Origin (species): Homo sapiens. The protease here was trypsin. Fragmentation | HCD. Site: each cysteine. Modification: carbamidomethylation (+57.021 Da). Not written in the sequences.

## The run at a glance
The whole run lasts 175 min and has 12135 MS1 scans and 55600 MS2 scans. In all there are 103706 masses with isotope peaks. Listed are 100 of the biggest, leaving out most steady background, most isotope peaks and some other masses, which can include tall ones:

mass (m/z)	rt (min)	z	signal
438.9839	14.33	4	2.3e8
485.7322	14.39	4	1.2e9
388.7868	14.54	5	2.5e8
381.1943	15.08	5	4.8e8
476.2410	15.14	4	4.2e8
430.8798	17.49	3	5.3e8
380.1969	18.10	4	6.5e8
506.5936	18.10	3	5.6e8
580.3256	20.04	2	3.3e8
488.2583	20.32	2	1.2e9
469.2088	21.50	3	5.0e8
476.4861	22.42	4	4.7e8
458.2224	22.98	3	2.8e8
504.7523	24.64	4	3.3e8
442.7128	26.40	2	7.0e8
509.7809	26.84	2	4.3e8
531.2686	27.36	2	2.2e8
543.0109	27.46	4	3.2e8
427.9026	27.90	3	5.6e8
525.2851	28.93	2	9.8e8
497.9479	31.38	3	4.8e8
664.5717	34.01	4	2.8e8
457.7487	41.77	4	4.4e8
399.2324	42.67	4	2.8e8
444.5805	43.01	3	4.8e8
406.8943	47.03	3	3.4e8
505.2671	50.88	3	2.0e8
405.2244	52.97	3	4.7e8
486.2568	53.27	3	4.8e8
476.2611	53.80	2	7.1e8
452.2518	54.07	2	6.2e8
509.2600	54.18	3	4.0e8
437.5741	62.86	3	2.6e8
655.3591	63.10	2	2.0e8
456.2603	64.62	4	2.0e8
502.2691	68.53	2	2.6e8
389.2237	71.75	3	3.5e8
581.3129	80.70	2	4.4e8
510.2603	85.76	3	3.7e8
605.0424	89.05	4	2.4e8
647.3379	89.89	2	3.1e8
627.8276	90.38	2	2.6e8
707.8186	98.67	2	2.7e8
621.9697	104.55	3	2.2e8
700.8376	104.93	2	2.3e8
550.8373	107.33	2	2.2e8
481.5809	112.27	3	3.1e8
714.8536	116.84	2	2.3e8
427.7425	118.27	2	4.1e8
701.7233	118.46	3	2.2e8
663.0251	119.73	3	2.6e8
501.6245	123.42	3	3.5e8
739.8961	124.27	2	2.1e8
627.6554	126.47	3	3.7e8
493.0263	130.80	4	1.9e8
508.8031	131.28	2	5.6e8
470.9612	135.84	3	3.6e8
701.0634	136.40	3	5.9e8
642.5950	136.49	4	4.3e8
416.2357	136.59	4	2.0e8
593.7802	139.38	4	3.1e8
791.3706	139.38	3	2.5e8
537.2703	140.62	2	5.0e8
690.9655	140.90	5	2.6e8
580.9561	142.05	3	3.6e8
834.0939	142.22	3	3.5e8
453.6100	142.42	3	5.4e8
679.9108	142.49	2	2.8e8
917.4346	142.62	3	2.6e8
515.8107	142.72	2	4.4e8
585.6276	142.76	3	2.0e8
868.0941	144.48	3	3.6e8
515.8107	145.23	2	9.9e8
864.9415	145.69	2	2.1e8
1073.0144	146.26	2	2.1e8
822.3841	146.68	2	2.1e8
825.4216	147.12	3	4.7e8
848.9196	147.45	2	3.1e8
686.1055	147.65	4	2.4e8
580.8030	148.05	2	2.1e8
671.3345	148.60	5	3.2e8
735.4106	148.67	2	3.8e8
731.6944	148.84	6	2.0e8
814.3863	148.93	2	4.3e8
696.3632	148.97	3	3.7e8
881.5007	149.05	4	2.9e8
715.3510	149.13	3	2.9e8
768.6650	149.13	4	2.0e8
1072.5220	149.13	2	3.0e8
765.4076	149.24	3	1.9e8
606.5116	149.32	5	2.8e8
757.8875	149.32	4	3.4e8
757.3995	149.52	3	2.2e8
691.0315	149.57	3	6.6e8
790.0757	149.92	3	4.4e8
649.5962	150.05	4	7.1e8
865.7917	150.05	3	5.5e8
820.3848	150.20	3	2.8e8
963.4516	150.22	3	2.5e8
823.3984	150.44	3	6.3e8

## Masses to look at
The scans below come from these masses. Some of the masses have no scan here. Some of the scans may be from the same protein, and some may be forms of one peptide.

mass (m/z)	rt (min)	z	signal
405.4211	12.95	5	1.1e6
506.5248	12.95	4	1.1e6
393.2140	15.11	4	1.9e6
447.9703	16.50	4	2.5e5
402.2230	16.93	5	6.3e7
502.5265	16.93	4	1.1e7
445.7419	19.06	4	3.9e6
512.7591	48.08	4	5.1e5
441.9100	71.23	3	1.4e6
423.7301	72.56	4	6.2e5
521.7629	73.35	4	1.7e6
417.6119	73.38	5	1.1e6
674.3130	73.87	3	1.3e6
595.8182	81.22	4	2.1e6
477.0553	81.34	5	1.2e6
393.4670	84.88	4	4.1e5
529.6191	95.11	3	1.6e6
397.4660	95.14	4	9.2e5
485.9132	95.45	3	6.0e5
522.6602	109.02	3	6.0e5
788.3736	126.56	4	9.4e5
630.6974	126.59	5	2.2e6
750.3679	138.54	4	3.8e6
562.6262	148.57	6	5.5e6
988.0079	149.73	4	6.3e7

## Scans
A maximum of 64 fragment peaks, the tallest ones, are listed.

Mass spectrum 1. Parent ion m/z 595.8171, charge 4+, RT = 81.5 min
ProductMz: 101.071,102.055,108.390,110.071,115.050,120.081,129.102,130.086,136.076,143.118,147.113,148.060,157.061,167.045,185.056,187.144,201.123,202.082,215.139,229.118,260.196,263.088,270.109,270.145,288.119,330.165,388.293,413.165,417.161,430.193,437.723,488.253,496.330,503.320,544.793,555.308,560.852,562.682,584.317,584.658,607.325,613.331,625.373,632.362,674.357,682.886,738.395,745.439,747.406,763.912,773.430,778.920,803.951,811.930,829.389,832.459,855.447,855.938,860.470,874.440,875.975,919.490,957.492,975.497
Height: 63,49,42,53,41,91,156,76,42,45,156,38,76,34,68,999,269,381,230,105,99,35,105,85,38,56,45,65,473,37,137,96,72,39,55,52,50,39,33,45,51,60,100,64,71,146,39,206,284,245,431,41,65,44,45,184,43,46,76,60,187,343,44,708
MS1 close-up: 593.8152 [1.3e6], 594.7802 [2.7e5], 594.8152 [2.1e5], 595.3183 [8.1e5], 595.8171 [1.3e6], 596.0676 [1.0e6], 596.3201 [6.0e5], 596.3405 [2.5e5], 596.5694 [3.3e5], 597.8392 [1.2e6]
Candidates:
1) SNIDISSGLEDEEPKRPLPRK [99%]
Protein: Membrane-associated phosphatidylinositol transfer protein 3 (PITPNM3, Q9BZ71)
Peak assignments: y1 (147.113), y8^2 (496.330), y9^2 (560.852), y10^2 (625.373), y11^2 (682.886), y12^2 (747.406), y13^2 (803.951), y14^2 (832.459), y14^3 (555.308), y15^2 (875.975), y15^3 (584.317), y16^2 (919.490), y16^3 (613.331), b2 (202.082), b4 (430.193), y1-18 (129.102), y1-17 (130.086), y12-18^2 (738.395), b2-17 (185.056), b4-17 (413.165), imm(E) (102.055)

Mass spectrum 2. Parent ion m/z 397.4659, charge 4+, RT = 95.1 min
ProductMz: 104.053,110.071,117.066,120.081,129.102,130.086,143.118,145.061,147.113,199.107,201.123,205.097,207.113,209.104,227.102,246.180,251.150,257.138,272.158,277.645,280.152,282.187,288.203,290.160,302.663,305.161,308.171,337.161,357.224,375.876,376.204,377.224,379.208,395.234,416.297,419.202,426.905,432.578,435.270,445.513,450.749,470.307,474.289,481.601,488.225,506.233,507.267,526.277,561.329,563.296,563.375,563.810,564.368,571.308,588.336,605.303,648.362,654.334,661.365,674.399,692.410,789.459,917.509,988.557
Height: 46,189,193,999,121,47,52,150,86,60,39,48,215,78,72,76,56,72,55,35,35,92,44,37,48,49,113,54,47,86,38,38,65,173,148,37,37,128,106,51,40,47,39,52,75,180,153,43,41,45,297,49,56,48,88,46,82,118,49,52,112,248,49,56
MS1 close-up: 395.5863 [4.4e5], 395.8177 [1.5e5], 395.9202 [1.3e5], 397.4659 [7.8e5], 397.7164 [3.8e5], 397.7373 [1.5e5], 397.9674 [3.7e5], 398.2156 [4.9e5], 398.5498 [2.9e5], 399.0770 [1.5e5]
Candidates:
1) GSFGLHAQPEFLRK [99%]
Protein: Membrane-associated phosphatidylinositol transfer protein 3 (PITPNM3, Q9BZ71)
Peak assignments: y1 (147.113), y3 (416.297), y4^2 (282.187), y5 (692.410), y6 (789.459), y6^2 (395.234), y8 (988.557), y9^3 (375.876), y11^2 (648.362), y11^3 (432.578), y12^3 (481.601), b2 (145.061), y1-18 (129.102), y1-17 (130.086), y5-18 (674.399), y7-17^2 (450.749), a2 (117.066), internal PE-28 (199.107), internal FG (205.097), internal HA (209.104), internal PE (227.102), internal LH (251.150), internal GLH (308.171), internal HAQ (337.161), internal GLHA (379.208), imm(H) (110.071), imm(F) (120.081)
Likely interfering peptide: DRFSVNLDVK/3 at m/z 398.22, with y2 (246.180), b3 (419.202), y4 (474.289), b4 (506.233), y5 (588.336), b5 (605.303)

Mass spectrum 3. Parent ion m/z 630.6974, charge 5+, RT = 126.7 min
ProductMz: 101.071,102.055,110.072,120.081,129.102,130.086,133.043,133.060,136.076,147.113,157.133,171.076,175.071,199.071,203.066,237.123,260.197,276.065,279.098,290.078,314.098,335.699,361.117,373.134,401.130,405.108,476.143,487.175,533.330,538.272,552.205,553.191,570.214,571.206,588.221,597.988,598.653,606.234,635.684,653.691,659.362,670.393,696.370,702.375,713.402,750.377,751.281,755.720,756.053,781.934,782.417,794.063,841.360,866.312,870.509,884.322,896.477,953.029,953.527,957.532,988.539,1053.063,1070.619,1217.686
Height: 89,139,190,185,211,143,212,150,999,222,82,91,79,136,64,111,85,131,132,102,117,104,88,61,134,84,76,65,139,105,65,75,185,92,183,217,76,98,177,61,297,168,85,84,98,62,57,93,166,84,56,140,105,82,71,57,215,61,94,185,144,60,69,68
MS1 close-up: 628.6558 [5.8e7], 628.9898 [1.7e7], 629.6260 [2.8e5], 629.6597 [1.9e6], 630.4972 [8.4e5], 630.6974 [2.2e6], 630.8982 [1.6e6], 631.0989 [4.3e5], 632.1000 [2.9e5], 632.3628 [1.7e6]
Candidates:
1) QSDSSTYDCEAITQHHAFLSSIHSSVLK picked at isotope +1 [99%]
Protein: Membrane-associated phosphatidylinositol transfer protein 3 (PITPNM3, Q9BZ71)
Peak assignments: y1 (147.113), y2 (260.197), y5 (533.330), y6 (670.393), y6^2 (335.699), y8 (870.509), y9 (957.532), y10 (1070.619), y11 (1217.686), y13^2 (713.402), y14^2 (781.934), y16^2 (896.477), y16^3 (597.988), y17^2 (953.029), y17^3 (635.684), y18^2 (988.539), y18^3 (659.362), y19^2 (1053.063), y19^3 (702.375), y20^3 (755.720), y21^3 (794.063), b6 (606.234), b8 (884.322), y1-18 (129.102), y1-17 (130.086), b2-17 (199.071), b3-17 (314.098), b4-17 (401.130), b5-18 (487.175), b6-18 (588.221), b7-18 (751.281), b8-18 (866.312), a1 (101.071), internal SS (175.071), internal SD (203.066), internal DC (276.065), internal YD (279.098), internal CE (290.078), internal CEA (361.117), internal DCE (405.108), internal DCEA (476.143), imm(E) (102.055), imm(H) (110.072), imm(F) (120.081), imm(C(cam)) (133.043), imm(Y) (136.076), y20^3 M+1 (756.053), y17^2 M+1 (953.527)

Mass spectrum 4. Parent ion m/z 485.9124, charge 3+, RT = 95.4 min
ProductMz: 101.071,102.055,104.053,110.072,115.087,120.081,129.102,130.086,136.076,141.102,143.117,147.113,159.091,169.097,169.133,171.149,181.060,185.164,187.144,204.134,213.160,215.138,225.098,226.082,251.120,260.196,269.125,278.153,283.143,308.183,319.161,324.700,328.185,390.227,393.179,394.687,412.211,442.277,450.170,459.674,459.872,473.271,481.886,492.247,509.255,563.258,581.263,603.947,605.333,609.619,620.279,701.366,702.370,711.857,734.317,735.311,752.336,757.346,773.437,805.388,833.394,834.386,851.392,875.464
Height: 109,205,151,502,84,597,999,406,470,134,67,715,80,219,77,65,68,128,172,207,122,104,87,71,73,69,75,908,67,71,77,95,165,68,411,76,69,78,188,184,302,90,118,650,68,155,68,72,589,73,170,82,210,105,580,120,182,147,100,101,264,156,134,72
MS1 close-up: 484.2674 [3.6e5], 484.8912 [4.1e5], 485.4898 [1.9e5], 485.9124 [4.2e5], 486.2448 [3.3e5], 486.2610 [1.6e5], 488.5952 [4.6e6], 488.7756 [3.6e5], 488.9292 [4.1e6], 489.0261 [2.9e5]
Candidates:
1) ENSHLGNVLVDMK [99%]
Protein: Multivesicular body subunit 12B (MVB12B, Q9H7P6)
Peak assignments: y1 (147.113), y2 (278.153), y3 (393.179), y4 (492.247), y5 (605.333), y8 (875.464), b5 (581.263), b7 (752.336), b8 (851.392), y1-18 (129.102), y1-17 (130.086), b2-18 (226.082), b4-18 (450.170), b5-18 (563.258), b6-18 (620.279), b7-18 (734.317), b7-17 (735.311), b8-18 (833.394), a1 (102.055), internal VL-28 (185.164), internal VL (213.160), internal SH (225.098), internal LVD (328.185), imm(M) (104.053), imm(H) (110.072)

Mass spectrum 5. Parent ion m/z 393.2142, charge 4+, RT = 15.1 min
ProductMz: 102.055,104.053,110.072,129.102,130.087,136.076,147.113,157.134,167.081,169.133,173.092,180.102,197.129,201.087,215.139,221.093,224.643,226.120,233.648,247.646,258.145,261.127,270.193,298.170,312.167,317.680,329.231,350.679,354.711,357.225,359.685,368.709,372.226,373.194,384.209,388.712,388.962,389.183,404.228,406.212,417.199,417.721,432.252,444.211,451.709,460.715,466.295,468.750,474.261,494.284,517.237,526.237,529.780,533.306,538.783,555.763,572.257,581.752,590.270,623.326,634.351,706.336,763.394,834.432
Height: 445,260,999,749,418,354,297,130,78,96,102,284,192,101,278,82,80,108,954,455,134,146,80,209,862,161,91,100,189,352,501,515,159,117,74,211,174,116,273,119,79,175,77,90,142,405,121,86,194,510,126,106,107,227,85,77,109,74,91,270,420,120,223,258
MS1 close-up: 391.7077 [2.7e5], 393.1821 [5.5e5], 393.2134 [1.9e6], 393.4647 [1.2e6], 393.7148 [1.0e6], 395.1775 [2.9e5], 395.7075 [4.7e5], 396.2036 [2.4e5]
Candidates:
1) RLSHELAETTREK [99%]
Protein: Protein bicaudal D homolog 2 (BICD2, Q8TD16)
Peak assignments: y1 (147.113), y3 (432.252), y4 (533.306), y5 (634.351), y5^2 (317.680), y6 (763.394), y7 (834.432), y7^2 (417.721), y8^2 (474.261), y9^2 (538.783), b2 (270.193), b3 (357.225), b4 (494.284), b4^2 (247.646), b5 (623.326), b5^2 (312.167), b6^2 (368.709), b7^2 (404.228), b8^2 (468.750), y1-18 (129.102), y1-17 (130.087), y2-18 (258.145), y6-18^2 (373.194), y9-18^2 (529.780), a3 (329.231), precursor-18^4 (388.712), precursor-17^4 (388.962), internal AE-28 (173.092), internal AE (201.087), imm(E) (102.055), imm(H) (110.072)

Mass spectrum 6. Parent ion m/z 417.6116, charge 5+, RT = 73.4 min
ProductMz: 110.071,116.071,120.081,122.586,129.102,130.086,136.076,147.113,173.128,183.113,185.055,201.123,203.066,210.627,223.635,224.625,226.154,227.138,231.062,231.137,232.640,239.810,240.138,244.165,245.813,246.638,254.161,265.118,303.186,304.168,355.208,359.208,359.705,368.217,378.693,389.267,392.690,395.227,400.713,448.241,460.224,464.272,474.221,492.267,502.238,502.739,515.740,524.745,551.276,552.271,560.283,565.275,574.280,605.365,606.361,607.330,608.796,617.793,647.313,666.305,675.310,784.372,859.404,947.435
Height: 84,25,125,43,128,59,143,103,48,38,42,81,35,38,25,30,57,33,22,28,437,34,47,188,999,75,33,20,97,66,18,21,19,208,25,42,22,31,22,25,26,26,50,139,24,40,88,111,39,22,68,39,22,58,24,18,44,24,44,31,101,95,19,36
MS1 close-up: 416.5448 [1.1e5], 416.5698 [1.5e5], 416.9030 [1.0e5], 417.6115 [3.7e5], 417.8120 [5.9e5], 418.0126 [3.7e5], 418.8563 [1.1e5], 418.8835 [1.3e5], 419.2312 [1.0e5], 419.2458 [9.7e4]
Candidates:
1) DDFLRHYTVSDPRTHPK [99%]
Protein: Sorting nexin-15 (SNX15, Q9NRS6)
Peak assignments: y1 (147.113), y2 (244.165), y2^2 (122.586), y6^2 (368.217), y6^3 (245.813), b2 (231.062), b5 (647.313), b6 (784.372), b6^2 (392.690), b7 (947.435), b7^2 (474.221), b8^2 (524.745), b9^2 (574.280), b10^2 (617.793), b11^2 (675.310), y1-18 (129.102), y1-17 (130.086), y2-18 (226.154), y2-17 (227.138), y6-18^2 (359.208), y6-17^2 (359.705), b8-18^2 (515.740), b9-18^2 (565.275), b10-18^2 (608.796), b11-18^2 (666.305), a2 (203.066), internal TV-28 (173.128), internal TV-18 (183.113), internal TV (201.123), internal PR (254.161), internal YT (265.118), internal PRT (355.208), internal PRTH (492.267), imm(H) (110.071), imm(F) (120.081), imm(Y) (136.076)

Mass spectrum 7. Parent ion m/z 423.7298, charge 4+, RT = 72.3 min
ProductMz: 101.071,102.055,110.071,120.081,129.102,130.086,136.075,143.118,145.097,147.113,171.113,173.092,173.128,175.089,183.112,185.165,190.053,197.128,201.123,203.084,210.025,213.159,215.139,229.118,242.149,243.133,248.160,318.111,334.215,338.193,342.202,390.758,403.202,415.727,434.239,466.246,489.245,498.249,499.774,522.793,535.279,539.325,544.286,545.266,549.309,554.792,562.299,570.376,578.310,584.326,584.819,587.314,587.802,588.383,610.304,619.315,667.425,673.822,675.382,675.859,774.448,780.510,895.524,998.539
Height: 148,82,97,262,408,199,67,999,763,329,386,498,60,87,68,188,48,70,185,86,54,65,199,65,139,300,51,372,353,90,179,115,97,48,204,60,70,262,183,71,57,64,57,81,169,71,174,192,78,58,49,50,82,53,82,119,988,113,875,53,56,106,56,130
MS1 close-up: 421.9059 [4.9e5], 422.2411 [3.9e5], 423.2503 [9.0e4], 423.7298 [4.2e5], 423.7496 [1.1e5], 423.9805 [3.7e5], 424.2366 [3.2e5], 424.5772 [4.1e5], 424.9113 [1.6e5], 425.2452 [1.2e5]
Candidates:
1) IEVIEIM(ox)TDRGSGKK [90%]
Protein: Heterogeneous nuclear ribonucleoprotein A1 (HNRNPA1, P09651) (or a close relative)
Peak assignments: y1 (147.113), y9^2 (498.249), y10^2 (554.792), y11^2 (619.315), y12^2 (675.859), b2 (243.133), b3 (342.202), b5 (584.326), y1-18 (129.102), y1-17 (130.086), y8-18^2 (415.727), y9-18^2 (489.245), y10-64^2 (522.793), y11-64^2 (587.314), y11-18^2 (610.304), a2 (215.139), imm(E) (102.055)

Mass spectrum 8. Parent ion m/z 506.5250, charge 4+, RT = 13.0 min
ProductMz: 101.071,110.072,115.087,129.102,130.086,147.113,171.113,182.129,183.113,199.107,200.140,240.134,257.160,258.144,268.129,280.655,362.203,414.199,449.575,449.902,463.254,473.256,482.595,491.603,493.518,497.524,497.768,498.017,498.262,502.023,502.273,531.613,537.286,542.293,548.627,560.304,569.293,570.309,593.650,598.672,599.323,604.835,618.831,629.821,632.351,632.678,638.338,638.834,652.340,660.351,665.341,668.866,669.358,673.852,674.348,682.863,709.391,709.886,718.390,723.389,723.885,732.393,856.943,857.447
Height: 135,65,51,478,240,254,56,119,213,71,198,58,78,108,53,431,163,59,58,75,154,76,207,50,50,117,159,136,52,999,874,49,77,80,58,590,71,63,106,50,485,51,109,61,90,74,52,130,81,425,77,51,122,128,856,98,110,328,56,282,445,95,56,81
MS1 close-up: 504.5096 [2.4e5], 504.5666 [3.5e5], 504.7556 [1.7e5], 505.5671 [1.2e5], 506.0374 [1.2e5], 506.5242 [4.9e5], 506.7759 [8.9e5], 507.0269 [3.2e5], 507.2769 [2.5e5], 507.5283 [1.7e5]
Candidates:
1) QVSVHRSQRGGTAVPTSQK [99%]
Protein: Mitochondrial import inner membrane translocase subunit Tim21 (TIMM21, Q9BVV7)
Peak assignments: y1 (147.113), y3 (362.203), y4 (463.254), y5 (560.304), y5^2 (280.655), y10^2 (473.256), y14^3 (491.603), y15^3 (537.286), y16^3 (570.309), y17^3 (599.323), y18^3 (632.351), b13^2 (682.863), b14^2 (732.393), y1-18 (129.102), y1-17 (130.086), y2-18 (257.160), y2-17 (258.144), y5-18 (542.293), b12-18^2 (638.338), b12-17^2 (638.834), b13-18^2 (673.852), b13-17^2 (674.348), b14-18^2 (723.389), b14-17^2 (723.885), a1 (101.071), a2 (200.140), precursor-18^4 (502.023), precursor-17^4 (502.273), internal AV (171.113), internal PT (199.107), internal PTSQ (414.199), imm(H) (110.072)

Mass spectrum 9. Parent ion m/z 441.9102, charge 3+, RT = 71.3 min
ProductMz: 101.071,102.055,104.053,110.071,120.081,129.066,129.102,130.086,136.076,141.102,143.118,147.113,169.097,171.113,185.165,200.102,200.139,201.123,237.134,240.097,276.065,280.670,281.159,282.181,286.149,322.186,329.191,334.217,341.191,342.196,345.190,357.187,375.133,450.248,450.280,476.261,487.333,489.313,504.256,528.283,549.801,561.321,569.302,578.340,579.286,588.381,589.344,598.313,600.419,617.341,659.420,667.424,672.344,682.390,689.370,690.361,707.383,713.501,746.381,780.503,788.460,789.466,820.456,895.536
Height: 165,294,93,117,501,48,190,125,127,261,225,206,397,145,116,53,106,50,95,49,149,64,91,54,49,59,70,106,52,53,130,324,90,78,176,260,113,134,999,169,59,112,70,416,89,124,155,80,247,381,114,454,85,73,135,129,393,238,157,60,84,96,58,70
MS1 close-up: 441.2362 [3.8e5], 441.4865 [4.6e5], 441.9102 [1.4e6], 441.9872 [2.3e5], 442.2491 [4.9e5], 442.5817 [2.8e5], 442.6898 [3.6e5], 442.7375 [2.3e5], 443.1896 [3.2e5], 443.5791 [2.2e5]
Candidates:
1) REAFLEQFRK [99%]
Protein: Tubulin gamma-1 chain (TUBG1, P23258)
Peak assignments: y1 (147.113), y3 (450.280), y4 (578.340), y5 (707.383), b2 (286.149), b3 (357.187), b4 (504.256), b5 (617.341), b6 (746.381), y1-18 (129.102), y1-17 (130.086), y4-17^2 (281.159), y5-18 (689.370), y5-17 (690.361), y5-18^2 (345.190), a3 (329.191), a4 (476.261), a5 (589.344), imm(Q) (101.071), imm(E) (102.055), imm(F) (120.081)
Likely interfering peptide: NIRMMQAQEAVSRVK/4 at m/z 440.99, with y4 (489.313), y5 (588.381), y6 (659.420), y7 (788.460)

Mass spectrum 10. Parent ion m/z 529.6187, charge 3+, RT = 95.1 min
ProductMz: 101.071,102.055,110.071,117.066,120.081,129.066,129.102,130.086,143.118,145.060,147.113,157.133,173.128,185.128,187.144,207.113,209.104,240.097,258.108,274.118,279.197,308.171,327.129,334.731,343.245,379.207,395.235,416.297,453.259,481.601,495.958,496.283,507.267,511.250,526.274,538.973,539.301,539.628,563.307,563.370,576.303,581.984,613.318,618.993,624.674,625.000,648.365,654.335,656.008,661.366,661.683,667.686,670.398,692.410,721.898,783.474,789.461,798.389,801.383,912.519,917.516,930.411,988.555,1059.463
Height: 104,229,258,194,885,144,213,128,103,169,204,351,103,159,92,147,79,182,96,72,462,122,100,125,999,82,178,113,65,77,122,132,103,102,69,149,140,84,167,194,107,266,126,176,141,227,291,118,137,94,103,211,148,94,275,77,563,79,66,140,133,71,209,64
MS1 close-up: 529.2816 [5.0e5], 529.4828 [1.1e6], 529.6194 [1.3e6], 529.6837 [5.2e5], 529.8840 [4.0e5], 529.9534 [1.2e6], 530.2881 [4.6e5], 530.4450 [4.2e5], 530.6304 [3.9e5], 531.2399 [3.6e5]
Same neutral mass as scan 2, in a different charge state and at about the same time. Shared peaks include scan 2's y1, y3, y5, y6, y6^2, y8, y11^2 and y12^3.
Candidates:
1) GSFGLHAQPEFLRK [99%]
Protein: Membrane-associated phosphatidylinositol transfer protein 3 (PITPNM3, Q9BZ71)
Peak assignments: y1 (147.113), y3 (416.297), y4 (563.370), y5 (692.410), y6 (789.461), y6^2 (395.235), y7 (917.516), y8 (988.555), y9^2 (563.307), y11^2 (648.365), y12^2 (721.898), y12^3 (481.601), b2 (145.060), b8 (798.389), y1-18 (129.102), y1-17 (130.086), b3-18 (274.118), a2 (117.066), internal GLH (308.171), internal GLHA (379.207), imm(Q) (101.071), imm(E) (102.055), imm(H) (110.071), imm(F) (120.081)

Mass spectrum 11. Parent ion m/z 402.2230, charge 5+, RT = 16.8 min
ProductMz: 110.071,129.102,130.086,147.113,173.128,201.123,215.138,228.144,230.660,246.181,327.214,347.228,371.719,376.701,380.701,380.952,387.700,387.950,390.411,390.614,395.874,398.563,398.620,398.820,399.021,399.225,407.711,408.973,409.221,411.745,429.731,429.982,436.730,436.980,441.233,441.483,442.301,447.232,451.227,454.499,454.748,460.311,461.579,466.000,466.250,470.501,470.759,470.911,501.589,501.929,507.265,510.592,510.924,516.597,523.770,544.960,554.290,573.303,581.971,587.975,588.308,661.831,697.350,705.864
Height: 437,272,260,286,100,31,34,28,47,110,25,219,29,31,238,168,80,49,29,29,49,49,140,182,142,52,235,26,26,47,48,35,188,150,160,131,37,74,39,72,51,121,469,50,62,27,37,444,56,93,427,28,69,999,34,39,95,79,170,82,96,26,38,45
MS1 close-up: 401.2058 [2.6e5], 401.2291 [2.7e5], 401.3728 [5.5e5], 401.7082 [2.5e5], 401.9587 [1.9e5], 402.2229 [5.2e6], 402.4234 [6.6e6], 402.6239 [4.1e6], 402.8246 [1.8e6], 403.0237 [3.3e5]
Candidates:
1) RAVSREDSQRPGAHLTVK [99%]
Protein: Heterogeneous nuclear ribonucleoprotein A1 (HNRNPA1, P09651) (or a close relative)
Peak assignments: y1 (147.113), y2 (246.181), y3 (347.228), y4 (460.311), y4^2 (230.660), y8^2 (411.745), y11^3 (398.563), b2 (228.144), b3 (327.214), b7^2 (407.711), b8^2 (451.227), b10^3 (395.874), b12^3 (447.232), b13^2 (705.864), b13^3 (470.911), b14^3 (516.597), b15^3 (554.290), b16^3 (587.975), y1-18 (129.102), y1-17 (130.086), y4-18 (442.301), b12-17^2 (661.831), b13-17^2 (697.350), precursor-18^5 (398.620), precursor-17^5 (398.820), internal TV-28 (173.128), internal TV (201.123), internal LT (215.138), imm(H) (110.071), precursor-17^5 M+1 (399.021), precursor-17^5 M+2 (399.225), b16^3 M+1 (588.308)

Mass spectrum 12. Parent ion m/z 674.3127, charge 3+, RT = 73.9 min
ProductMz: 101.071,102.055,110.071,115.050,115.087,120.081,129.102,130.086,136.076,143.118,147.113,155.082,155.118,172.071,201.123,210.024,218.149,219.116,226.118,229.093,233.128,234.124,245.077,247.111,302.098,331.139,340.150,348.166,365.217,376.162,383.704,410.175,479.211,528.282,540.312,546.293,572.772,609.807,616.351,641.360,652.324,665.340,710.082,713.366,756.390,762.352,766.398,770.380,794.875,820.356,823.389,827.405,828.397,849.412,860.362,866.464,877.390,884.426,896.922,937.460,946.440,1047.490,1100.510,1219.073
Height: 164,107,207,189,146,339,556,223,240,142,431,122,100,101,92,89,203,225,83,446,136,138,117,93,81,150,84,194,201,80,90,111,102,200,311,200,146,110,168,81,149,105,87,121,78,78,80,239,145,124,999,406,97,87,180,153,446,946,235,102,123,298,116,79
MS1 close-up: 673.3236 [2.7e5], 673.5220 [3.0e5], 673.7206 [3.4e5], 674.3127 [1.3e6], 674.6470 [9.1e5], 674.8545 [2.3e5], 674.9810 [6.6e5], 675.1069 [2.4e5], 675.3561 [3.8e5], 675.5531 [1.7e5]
Candidates:
1) GGNFGGRSSGPYGGGGQYFAK [99%]
Protein: Heterogeneous nuclear ribonucleoprotein A1 (HNRNPA1, P09651) (or a close relative)
Peak assignments: y1 (147.113), y2 (218.149), y3 (365.217), y4 (528.282), y6 (713.366), y7 (770.380), y8 (827.405), y9 (884.426), y10 (1047.490), y11^2 (572.772), y16^2 (794.875), y17^2 (823.389), y18^2 (896.922), b2 (115.050), b3 (229.093), b4 (376.162), b10 (877.390), y1-18 (129.102), y1-17 (130.086), y2-17 (201.123), b10-17 (860.362), b11-17^2 (479.211), a4 (348.166), internal GP (155.082), internal GN (172.071), imm(Q) (101.071), imm(F) (120.081), imm(Y) (136.076)

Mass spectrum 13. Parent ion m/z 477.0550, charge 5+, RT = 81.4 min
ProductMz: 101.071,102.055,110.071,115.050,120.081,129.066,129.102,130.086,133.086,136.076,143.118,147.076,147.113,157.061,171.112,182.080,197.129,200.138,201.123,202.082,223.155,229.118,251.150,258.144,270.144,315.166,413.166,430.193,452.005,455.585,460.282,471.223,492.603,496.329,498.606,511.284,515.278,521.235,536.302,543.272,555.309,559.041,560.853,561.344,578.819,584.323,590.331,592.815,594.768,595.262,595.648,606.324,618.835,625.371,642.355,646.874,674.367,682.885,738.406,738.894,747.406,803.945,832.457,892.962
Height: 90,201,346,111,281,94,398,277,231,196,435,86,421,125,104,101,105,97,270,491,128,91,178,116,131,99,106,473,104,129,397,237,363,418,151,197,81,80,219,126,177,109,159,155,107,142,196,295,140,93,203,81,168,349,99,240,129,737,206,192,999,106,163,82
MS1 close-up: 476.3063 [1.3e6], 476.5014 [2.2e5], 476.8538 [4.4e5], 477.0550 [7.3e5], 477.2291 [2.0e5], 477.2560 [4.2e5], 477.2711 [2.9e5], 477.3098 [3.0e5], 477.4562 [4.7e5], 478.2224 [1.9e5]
Candidates:
1) SNIDISSGLEDEEPKRPLPRK picked at isotope +1 [99%]
Protein: Membrane-associated phosphatidylinositol transfer protein 3 (PITPNM3, Q9BZ71)
Peak assignments: y1 (147.113), y8^2 (496.329), y9^2 (560.853), y10^2 (625.371), y11^2 (682.885), y12^2 (747.406), y12^3 (498.606), y13^2 (803.945), y13^3 (536.302), y14^2 (832.457), y14^3 (555.309), y15^3 (584.323), b2 (202.082), b3 (315.166), b4 (430.193), b5 (543.272), y1-18 (129.102), y1-17 (130.086), y11-17^2 (674.367), y12-18^2 (738.406), y12-17^2 (738.894), b4-17 (413.166), a5 (515.278), internal GL-28 (143.118), internal GL (171.112), internal IS (201.123), internal ID (229.118), internal SGL (258.144), imm(E) (102.055)

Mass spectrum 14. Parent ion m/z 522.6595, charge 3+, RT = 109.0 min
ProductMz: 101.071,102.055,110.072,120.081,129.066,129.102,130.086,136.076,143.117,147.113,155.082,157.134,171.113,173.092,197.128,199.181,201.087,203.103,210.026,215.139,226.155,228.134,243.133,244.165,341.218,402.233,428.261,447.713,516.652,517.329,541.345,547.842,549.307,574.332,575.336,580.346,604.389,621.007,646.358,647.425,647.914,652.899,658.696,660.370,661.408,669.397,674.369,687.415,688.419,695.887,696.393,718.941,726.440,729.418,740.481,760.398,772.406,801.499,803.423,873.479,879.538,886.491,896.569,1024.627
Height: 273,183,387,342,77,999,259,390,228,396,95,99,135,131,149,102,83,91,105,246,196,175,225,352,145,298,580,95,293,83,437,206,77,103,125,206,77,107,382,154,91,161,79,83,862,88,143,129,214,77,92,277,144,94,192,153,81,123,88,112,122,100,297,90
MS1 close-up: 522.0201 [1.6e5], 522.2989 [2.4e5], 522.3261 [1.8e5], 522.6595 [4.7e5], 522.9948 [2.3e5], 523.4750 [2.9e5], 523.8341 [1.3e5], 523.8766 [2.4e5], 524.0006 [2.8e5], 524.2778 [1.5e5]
Candidates:
1) RGTLIQGVLRINPK picked at isotope +1 [99%]
Protein: DIS3-like exonuclease 2 (DIS3L2, Q8IYB7)
Peak assignments: y1 (147.113), y2 (244.165), y6 (740.481), y8 (896.569), y9 (1024.627), b4 (428.261), b5 (541.345), b6 (669.397), b10^2 (547.842), b11^2 (604.389), b12^2 (661.408), y1-18 (129.102), y1-17 (130.086), y2-18 (226.155), y8-17 (879.538), b12-17^2 (652.899), precursor-17^3 (516.652), imm(Q) (101.071)

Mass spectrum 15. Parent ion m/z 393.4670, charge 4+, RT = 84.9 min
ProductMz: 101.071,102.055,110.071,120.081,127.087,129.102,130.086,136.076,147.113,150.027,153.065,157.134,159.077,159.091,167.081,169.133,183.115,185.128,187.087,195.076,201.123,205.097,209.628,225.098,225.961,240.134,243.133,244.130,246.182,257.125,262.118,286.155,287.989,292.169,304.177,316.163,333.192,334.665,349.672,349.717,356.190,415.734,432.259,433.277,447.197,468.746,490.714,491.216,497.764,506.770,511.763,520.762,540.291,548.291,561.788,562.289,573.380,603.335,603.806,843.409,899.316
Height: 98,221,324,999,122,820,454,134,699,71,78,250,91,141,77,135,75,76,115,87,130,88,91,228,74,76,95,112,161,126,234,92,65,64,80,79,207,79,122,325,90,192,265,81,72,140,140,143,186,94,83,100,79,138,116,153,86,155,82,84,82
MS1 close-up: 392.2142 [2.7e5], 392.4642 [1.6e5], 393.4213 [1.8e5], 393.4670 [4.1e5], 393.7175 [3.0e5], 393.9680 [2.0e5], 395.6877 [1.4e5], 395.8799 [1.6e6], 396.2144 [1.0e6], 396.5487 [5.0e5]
Candidates:
1) KDPEDVKEVVVWK [90%]
Protein: Sorting nexin-15 (SNX15, Q9NRS6)
Peak assignments: y1 (147.113), y2 (333.192), y3 (432.259), b2 (244.130), b9^2 (520.762), y1-18 (129.102), y1-17 (130.086), y2-17 (316.163), b9-18^2 (511.763), b10-17^2 (561.788), imm(E) (102.055), imm(W) (159.091), b10-17^2 M+1 (562.289)

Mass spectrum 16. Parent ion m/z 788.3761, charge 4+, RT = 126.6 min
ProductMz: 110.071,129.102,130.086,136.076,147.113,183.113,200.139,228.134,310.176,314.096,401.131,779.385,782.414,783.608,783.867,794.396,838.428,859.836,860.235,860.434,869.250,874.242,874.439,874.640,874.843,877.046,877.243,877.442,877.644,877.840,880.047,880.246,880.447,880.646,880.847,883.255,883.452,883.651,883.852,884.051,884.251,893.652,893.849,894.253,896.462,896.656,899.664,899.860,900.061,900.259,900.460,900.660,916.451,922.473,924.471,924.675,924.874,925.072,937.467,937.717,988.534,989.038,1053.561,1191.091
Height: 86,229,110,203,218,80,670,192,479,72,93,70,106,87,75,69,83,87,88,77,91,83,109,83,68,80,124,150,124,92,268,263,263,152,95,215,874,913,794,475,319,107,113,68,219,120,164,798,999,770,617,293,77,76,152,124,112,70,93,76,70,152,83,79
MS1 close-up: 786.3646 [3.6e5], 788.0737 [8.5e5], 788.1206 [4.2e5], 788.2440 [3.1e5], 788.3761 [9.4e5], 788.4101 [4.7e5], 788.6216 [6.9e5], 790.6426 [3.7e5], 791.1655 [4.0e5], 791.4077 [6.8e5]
Candidates:
1) QSDSSTYDCEAITQHHAFLSSIHSSVLK picked at isotope +2 [55%]
Protein: Membrane-associated phosphatidylinositol transfer protein 3 (PITPNM3, Q9BZ71), if the peptide is right
Peak assignments: y1 (147.113), y16^2 (896.462), y18^2 (988.534), y1-18 (129.102), y1-17 (130.086), b3-17 (314.096), b4-17 (401.131), precursor-17^4 (783.608), imm(H) (110.071), imm(Y) (136.076), y18^2 M+1 (989.038)

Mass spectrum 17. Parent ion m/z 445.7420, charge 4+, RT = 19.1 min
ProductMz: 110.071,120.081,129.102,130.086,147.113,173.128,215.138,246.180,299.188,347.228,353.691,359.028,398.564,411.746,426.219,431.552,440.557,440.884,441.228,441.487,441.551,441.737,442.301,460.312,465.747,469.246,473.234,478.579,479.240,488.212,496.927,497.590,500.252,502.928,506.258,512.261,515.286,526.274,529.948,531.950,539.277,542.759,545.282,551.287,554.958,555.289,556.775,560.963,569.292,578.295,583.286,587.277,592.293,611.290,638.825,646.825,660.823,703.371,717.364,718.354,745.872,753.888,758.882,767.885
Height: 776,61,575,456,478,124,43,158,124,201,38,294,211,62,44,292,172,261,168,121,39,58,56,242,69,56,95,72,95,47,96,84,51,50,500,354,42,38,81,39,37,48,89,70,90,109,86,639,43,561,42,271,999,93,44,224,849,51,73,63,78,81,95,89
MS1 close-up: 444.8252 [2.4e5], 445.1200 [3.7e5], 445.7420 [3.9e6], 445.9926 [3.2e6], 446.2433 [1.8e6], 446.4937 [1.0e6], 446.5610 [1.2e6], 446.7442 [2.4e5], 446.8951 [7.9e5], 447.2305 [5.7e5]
Compared with scan 11, the neutral mass is about 227.14 Da lighter. Recurring here: that scan's y1, y2, y3, y4, y8^2 and y11^3. Moved by the same mass, divided by the ion's charge: scan 11's b13^2 to 592.293 (b11^2 here), b14^3 to 440.884 (b12^3 here), b15^3 to 478.579 (b13^3 here), b16^3 to 512.261 (b14^3 here).
Candidates:
1) VSREDSQRPGAHLTVK [99%]
Protein: Heterogeneous nuclear ribonucleoprotein A1 (HNRNPA1, P09651) (or a close relative)
Peak assignments: y1 (147.113), y2 (246.180), y3 (347.228), y4 (460.312), y5^2 (299.188), y8^2 (411.746), y11^3 (398.564), y14^3 (531.950), y15^3 (560.963), b5 (587.277), b10^2 (556.775), b11^2 (592.293), b12^2 (660.823), b12^3 (440.884), b13^2 (717.364), b13^3 (478.579), b14^2 (767.885), b14^3 (512.261), b15^3 (545.282), y1-18 (129.102), y1-17 (130.086), y4-18 (442.301), b11-18^2 (583.286), b14-18^2 (758.882), precursor-17^4 (441.487), internal LT (215.138), internal SRED (488.212), imm(H) (110.071), precursor-17^4 M+1 (441.737)

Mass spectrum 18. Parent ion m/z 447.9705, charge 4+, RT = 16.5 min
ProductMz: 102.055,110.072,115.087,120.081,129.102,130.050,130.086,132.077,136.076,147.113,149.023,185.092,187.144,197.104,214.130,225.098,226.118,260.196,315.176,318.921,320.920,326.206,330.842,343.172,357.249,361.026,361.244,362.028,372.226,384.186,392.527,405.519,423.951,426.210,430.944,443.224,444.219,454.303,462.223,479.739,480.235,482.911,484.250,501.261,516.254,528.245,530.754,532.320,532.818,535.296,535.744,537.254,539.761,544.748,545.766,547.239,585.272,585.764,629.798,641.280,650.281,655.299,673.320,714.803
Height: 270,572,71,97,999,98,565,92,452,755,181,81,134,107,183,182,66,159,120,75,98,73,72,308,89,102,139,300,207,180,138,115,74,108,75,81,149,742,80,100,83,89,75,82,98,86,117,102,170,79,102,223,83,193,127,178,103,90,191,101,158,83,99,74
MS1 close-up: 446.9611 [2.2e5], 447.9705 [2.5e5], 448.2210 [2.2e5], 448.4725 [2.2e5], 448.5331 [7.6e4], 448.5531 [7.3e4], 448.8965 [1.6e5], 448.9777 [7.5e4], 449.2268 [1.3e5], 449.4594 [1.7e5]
Candidates:
1) NQTRNPENHEDPPLK [99%]
Protein: tRNA (guanine(37)-N(1))-methyltransferase (TRMT5, Q32P41)
Peak assignments: y1 (147.113), y2 (260.196), y3 (357.249), y4 (454.303), y9^2 (539.761), y10^3 (392.527), y13^3 (516.254), y1-18 (129.102), y1-17 (130.086), y9-18^2 (530.754), b2-18 (225.098), imm(E) (102.055), imm(H) (110.072)

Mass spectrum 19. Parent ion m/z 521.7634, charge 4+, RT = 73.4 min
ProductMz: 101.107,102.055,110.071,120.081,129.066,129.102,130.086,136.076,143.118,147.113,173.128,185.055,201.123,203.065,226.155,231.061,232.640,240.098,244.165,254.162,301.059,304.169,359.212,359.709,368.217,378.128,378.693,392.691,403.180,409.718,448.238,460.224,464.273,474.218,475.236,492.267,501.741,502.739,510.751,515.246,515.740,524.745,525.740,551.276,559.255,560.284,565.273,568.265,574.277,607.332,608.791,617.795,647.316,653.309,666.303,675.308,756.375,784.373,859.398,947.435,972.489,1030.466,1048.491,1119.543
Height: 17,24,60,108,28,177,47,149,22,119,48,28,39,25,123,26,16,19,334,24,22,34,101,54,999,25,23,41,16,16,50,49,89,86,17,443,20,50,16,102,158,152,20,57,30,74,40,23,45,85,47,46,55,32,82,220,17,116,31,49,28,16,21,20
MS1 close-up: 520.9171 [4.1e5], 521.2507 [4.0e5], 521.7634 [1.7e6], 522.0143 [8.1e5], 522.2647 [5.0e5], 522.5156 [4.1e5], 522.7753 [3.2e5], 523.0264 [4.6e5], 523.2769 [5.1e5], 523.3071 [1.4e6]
The same neutral mass as scan 6, at another charge and at about the same time. Recurring here: scan 6's b7^2, b8^2, b9^2, b10^2, b11^2, y1, y2 and y6^2.
Candidates:
1) DDFLRHYTVSDPRTHPK [99%]
Protein: Sorting nexin-15 (SNX15, Q9NRS6)
Peak assignments: y1 (147.113), y2 (244.165), y6^2 (368.217), b2 (231.061), b3 (378.128), b5 (647.316), b6 (784.373), b6^2 (392.691), b7 (947.435), b7^2 (474.218), b8 (1048.491), b8^2 (524.745), b9^2 (574.277), b10^2 (617.795), b11^2 (675.308), y1-18 (129.102), y1-17 (130.086), y2-18 (226.155), y6-18^2 (359.212), b8-18 (1030.466), b8-18^2 (515.740), b9-18^2 (565.273), b10-18^2 (608.791), b11-18^2 (666.303), a2 (203.065), a6 (756.375), internal TV-28 (173.128), internal TV (201.123), internal PR (254.162), internal TVSD (403.180), internal PRTH (492.267), imm(K) (101.107), imm(H) (110.071), imm(F) (120.081), imm(Y) (136.076)

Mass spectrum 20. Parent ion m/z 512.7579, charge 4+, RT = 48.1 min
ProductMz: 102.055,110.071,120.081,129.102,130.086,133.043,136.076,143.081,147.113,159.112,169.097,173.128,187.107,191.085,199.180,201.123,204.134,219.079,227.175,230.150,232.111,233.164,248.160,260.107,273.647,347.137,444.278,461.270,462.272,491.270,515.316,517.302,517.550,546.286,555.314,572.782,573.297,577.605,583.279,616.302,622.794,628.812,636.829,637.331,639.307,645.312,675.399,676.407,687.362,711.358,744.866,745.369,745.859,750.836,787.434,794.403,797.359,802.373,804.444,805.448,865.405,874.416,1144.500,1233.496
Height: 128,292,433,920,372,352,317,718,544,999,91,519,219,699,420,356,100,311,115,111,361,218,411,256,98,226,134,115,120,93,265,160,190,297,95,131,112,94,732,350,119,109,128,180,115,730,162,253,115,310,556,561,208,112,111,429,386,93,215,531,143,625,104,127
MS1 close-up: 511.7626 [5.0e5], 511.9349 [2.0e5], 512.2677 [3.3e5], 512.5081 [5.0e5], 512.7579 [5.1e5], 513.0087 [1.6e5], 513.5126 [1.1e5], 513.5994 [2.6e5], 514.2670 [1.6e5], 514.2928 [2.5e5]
Candidates:
1) LSVCVSEKGREDGDAPVTK picked at isotope +1 [99%]
Protein: DIS3-like exonuclease 2 (DIS3L2, Q8IYB7)
Peak assignments: y1 (147.113), y2 (248.160), y4 (444.278), y5 (515.316), y7 (687.362), y11^2 (572.782), y12^2 (636.829), y14^2 (744.866), y15^2 (794.403), y16^2 (874.416), y16^3 (583.279), y17^3 (616.302), y18^3 (645.312), b2 (201.123), b15^2 (802.373), y1-18 (129.102), y1-17 (130.086), y2-18 (230.150), y16-18^2 (865.405), a2 (173.128), internal SVC (347.137), imm(E) (102.055), imm(C(cam)) (133.043), y12^2 M+1 (637.331), y14^2 M+1 (745.369)

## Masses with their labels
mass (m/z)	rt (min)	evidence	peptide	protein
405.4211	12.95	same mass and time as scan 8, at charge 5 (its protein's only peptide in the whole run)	QVSVHRSQRGGTAVPTSQK	TIMM21 (rests on one peptide)
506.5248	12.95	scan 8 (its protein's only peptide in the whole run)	QVSVHRSQRGGTAVPTSQK	TIMM21 (rests on one peptide)
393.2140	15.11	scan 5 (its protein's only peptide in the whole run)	RLSHELAETTREK	BICD2 (rests on one peptide)
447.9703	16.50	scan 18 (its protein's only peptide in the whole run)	NQTRNPENHEDPPLK	TRMT5 (rests on one peptide)
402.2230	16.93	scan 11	RAVSREDSQRPGAHLTVK	HNRNPA1 (or a close relative)
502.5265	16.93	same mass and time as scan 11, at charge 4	RAVSREDSQRPGAHLTVK	HNRNPA1 (or a close relative)
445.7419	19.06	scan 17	VSREDSQRPGAHLTVK	HNRNPA1 (or a close relative)
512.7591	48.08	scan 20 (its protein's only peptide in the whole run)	LSVCVSEKGREDGDAPVTK picked at isotope +1	DIS3L2 (rests on one peptide)
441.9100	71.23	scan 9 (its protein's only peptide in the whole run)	REAFLEQFRK	TUBG1 (rests on one peptide)
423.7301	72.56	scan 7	IEVIEIM(ox)TDRGSGKK	HNRNPA1 (or a close relative)
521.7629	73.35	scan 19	DDFLRHYTVSDPRTHPK	SNX15
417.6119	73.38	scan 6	DDFLRHYTVSDPRTHPK	SNX15
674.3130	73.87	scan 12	GGNFGGRSSGPYGGGGQYFAK	HNRNPA1 (or a close relative)
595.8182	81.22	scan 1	SNIDISSGLEDEEPKRPLPRK	PITPNM3
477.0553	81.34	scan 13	SNIDISSGLEDEEPKRPLPRK picked at isotope +1	PITPNM3
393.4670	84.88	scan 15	KDPEDVKEVVVWK	SNX15
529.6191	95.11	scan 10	GSFGLHAQPEFLRK	PITPNM3
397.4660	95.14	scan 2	GSFGLHAQPEFLRK	PITPNM3
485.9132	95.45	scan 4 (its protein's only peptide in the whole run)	ENSHLGNVLVDMK	MVB12B (rests on one peptide)
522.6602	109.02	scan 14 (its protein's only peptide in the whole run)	RGTLIQGVLRINPK picked at isotope +1	DIS3L2 (rests on one peptide)
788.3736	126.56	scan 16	QSDSSTYDCEAITQHHAFLSSIHSSVLK picked at isotope +2 (uncertain)	PITPNM3, if the peptide is right
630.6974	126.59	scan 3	QSDSSTYDCEAITQHHAFLSSIHSSVLK picked at isotope +1	PITPNM3
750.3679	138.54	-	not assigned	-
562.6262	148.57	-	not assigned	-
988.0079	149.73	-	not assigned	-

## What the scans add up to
- Scans 1, 2, 3, 10 and 13: 3 peptides of Membrane-associated phosphatidylinositol transfer protein 3 (PITPNM3, Q9BZ71). These scans cover residues 321-369 and 906-919 of its 974 residues. Scan 16 may belong here too.
- Scans 6, 15 and 19: 2 peptides of Sorting nexin-15 (SNX15, Q9NRS6). These scans cover residues 7-23 and 38-50 of its 342 residues.
- Scans 7, 11, 12 and 17: 4 peptides of Heterogeneous nuclear ribonucleoprotein A1 (HNRNPA1, P09651). These scans cover residues 88-105, 131-145 and 330-350 of its 372 residues. Each could also come from a close relative.
- Scans 14 and 20: 2 peptides of DIS3-like exonuclease 2 (DIS3L2, Q8IYB7). These scans cover residues 65-78 and 193-211 of its 885 residues.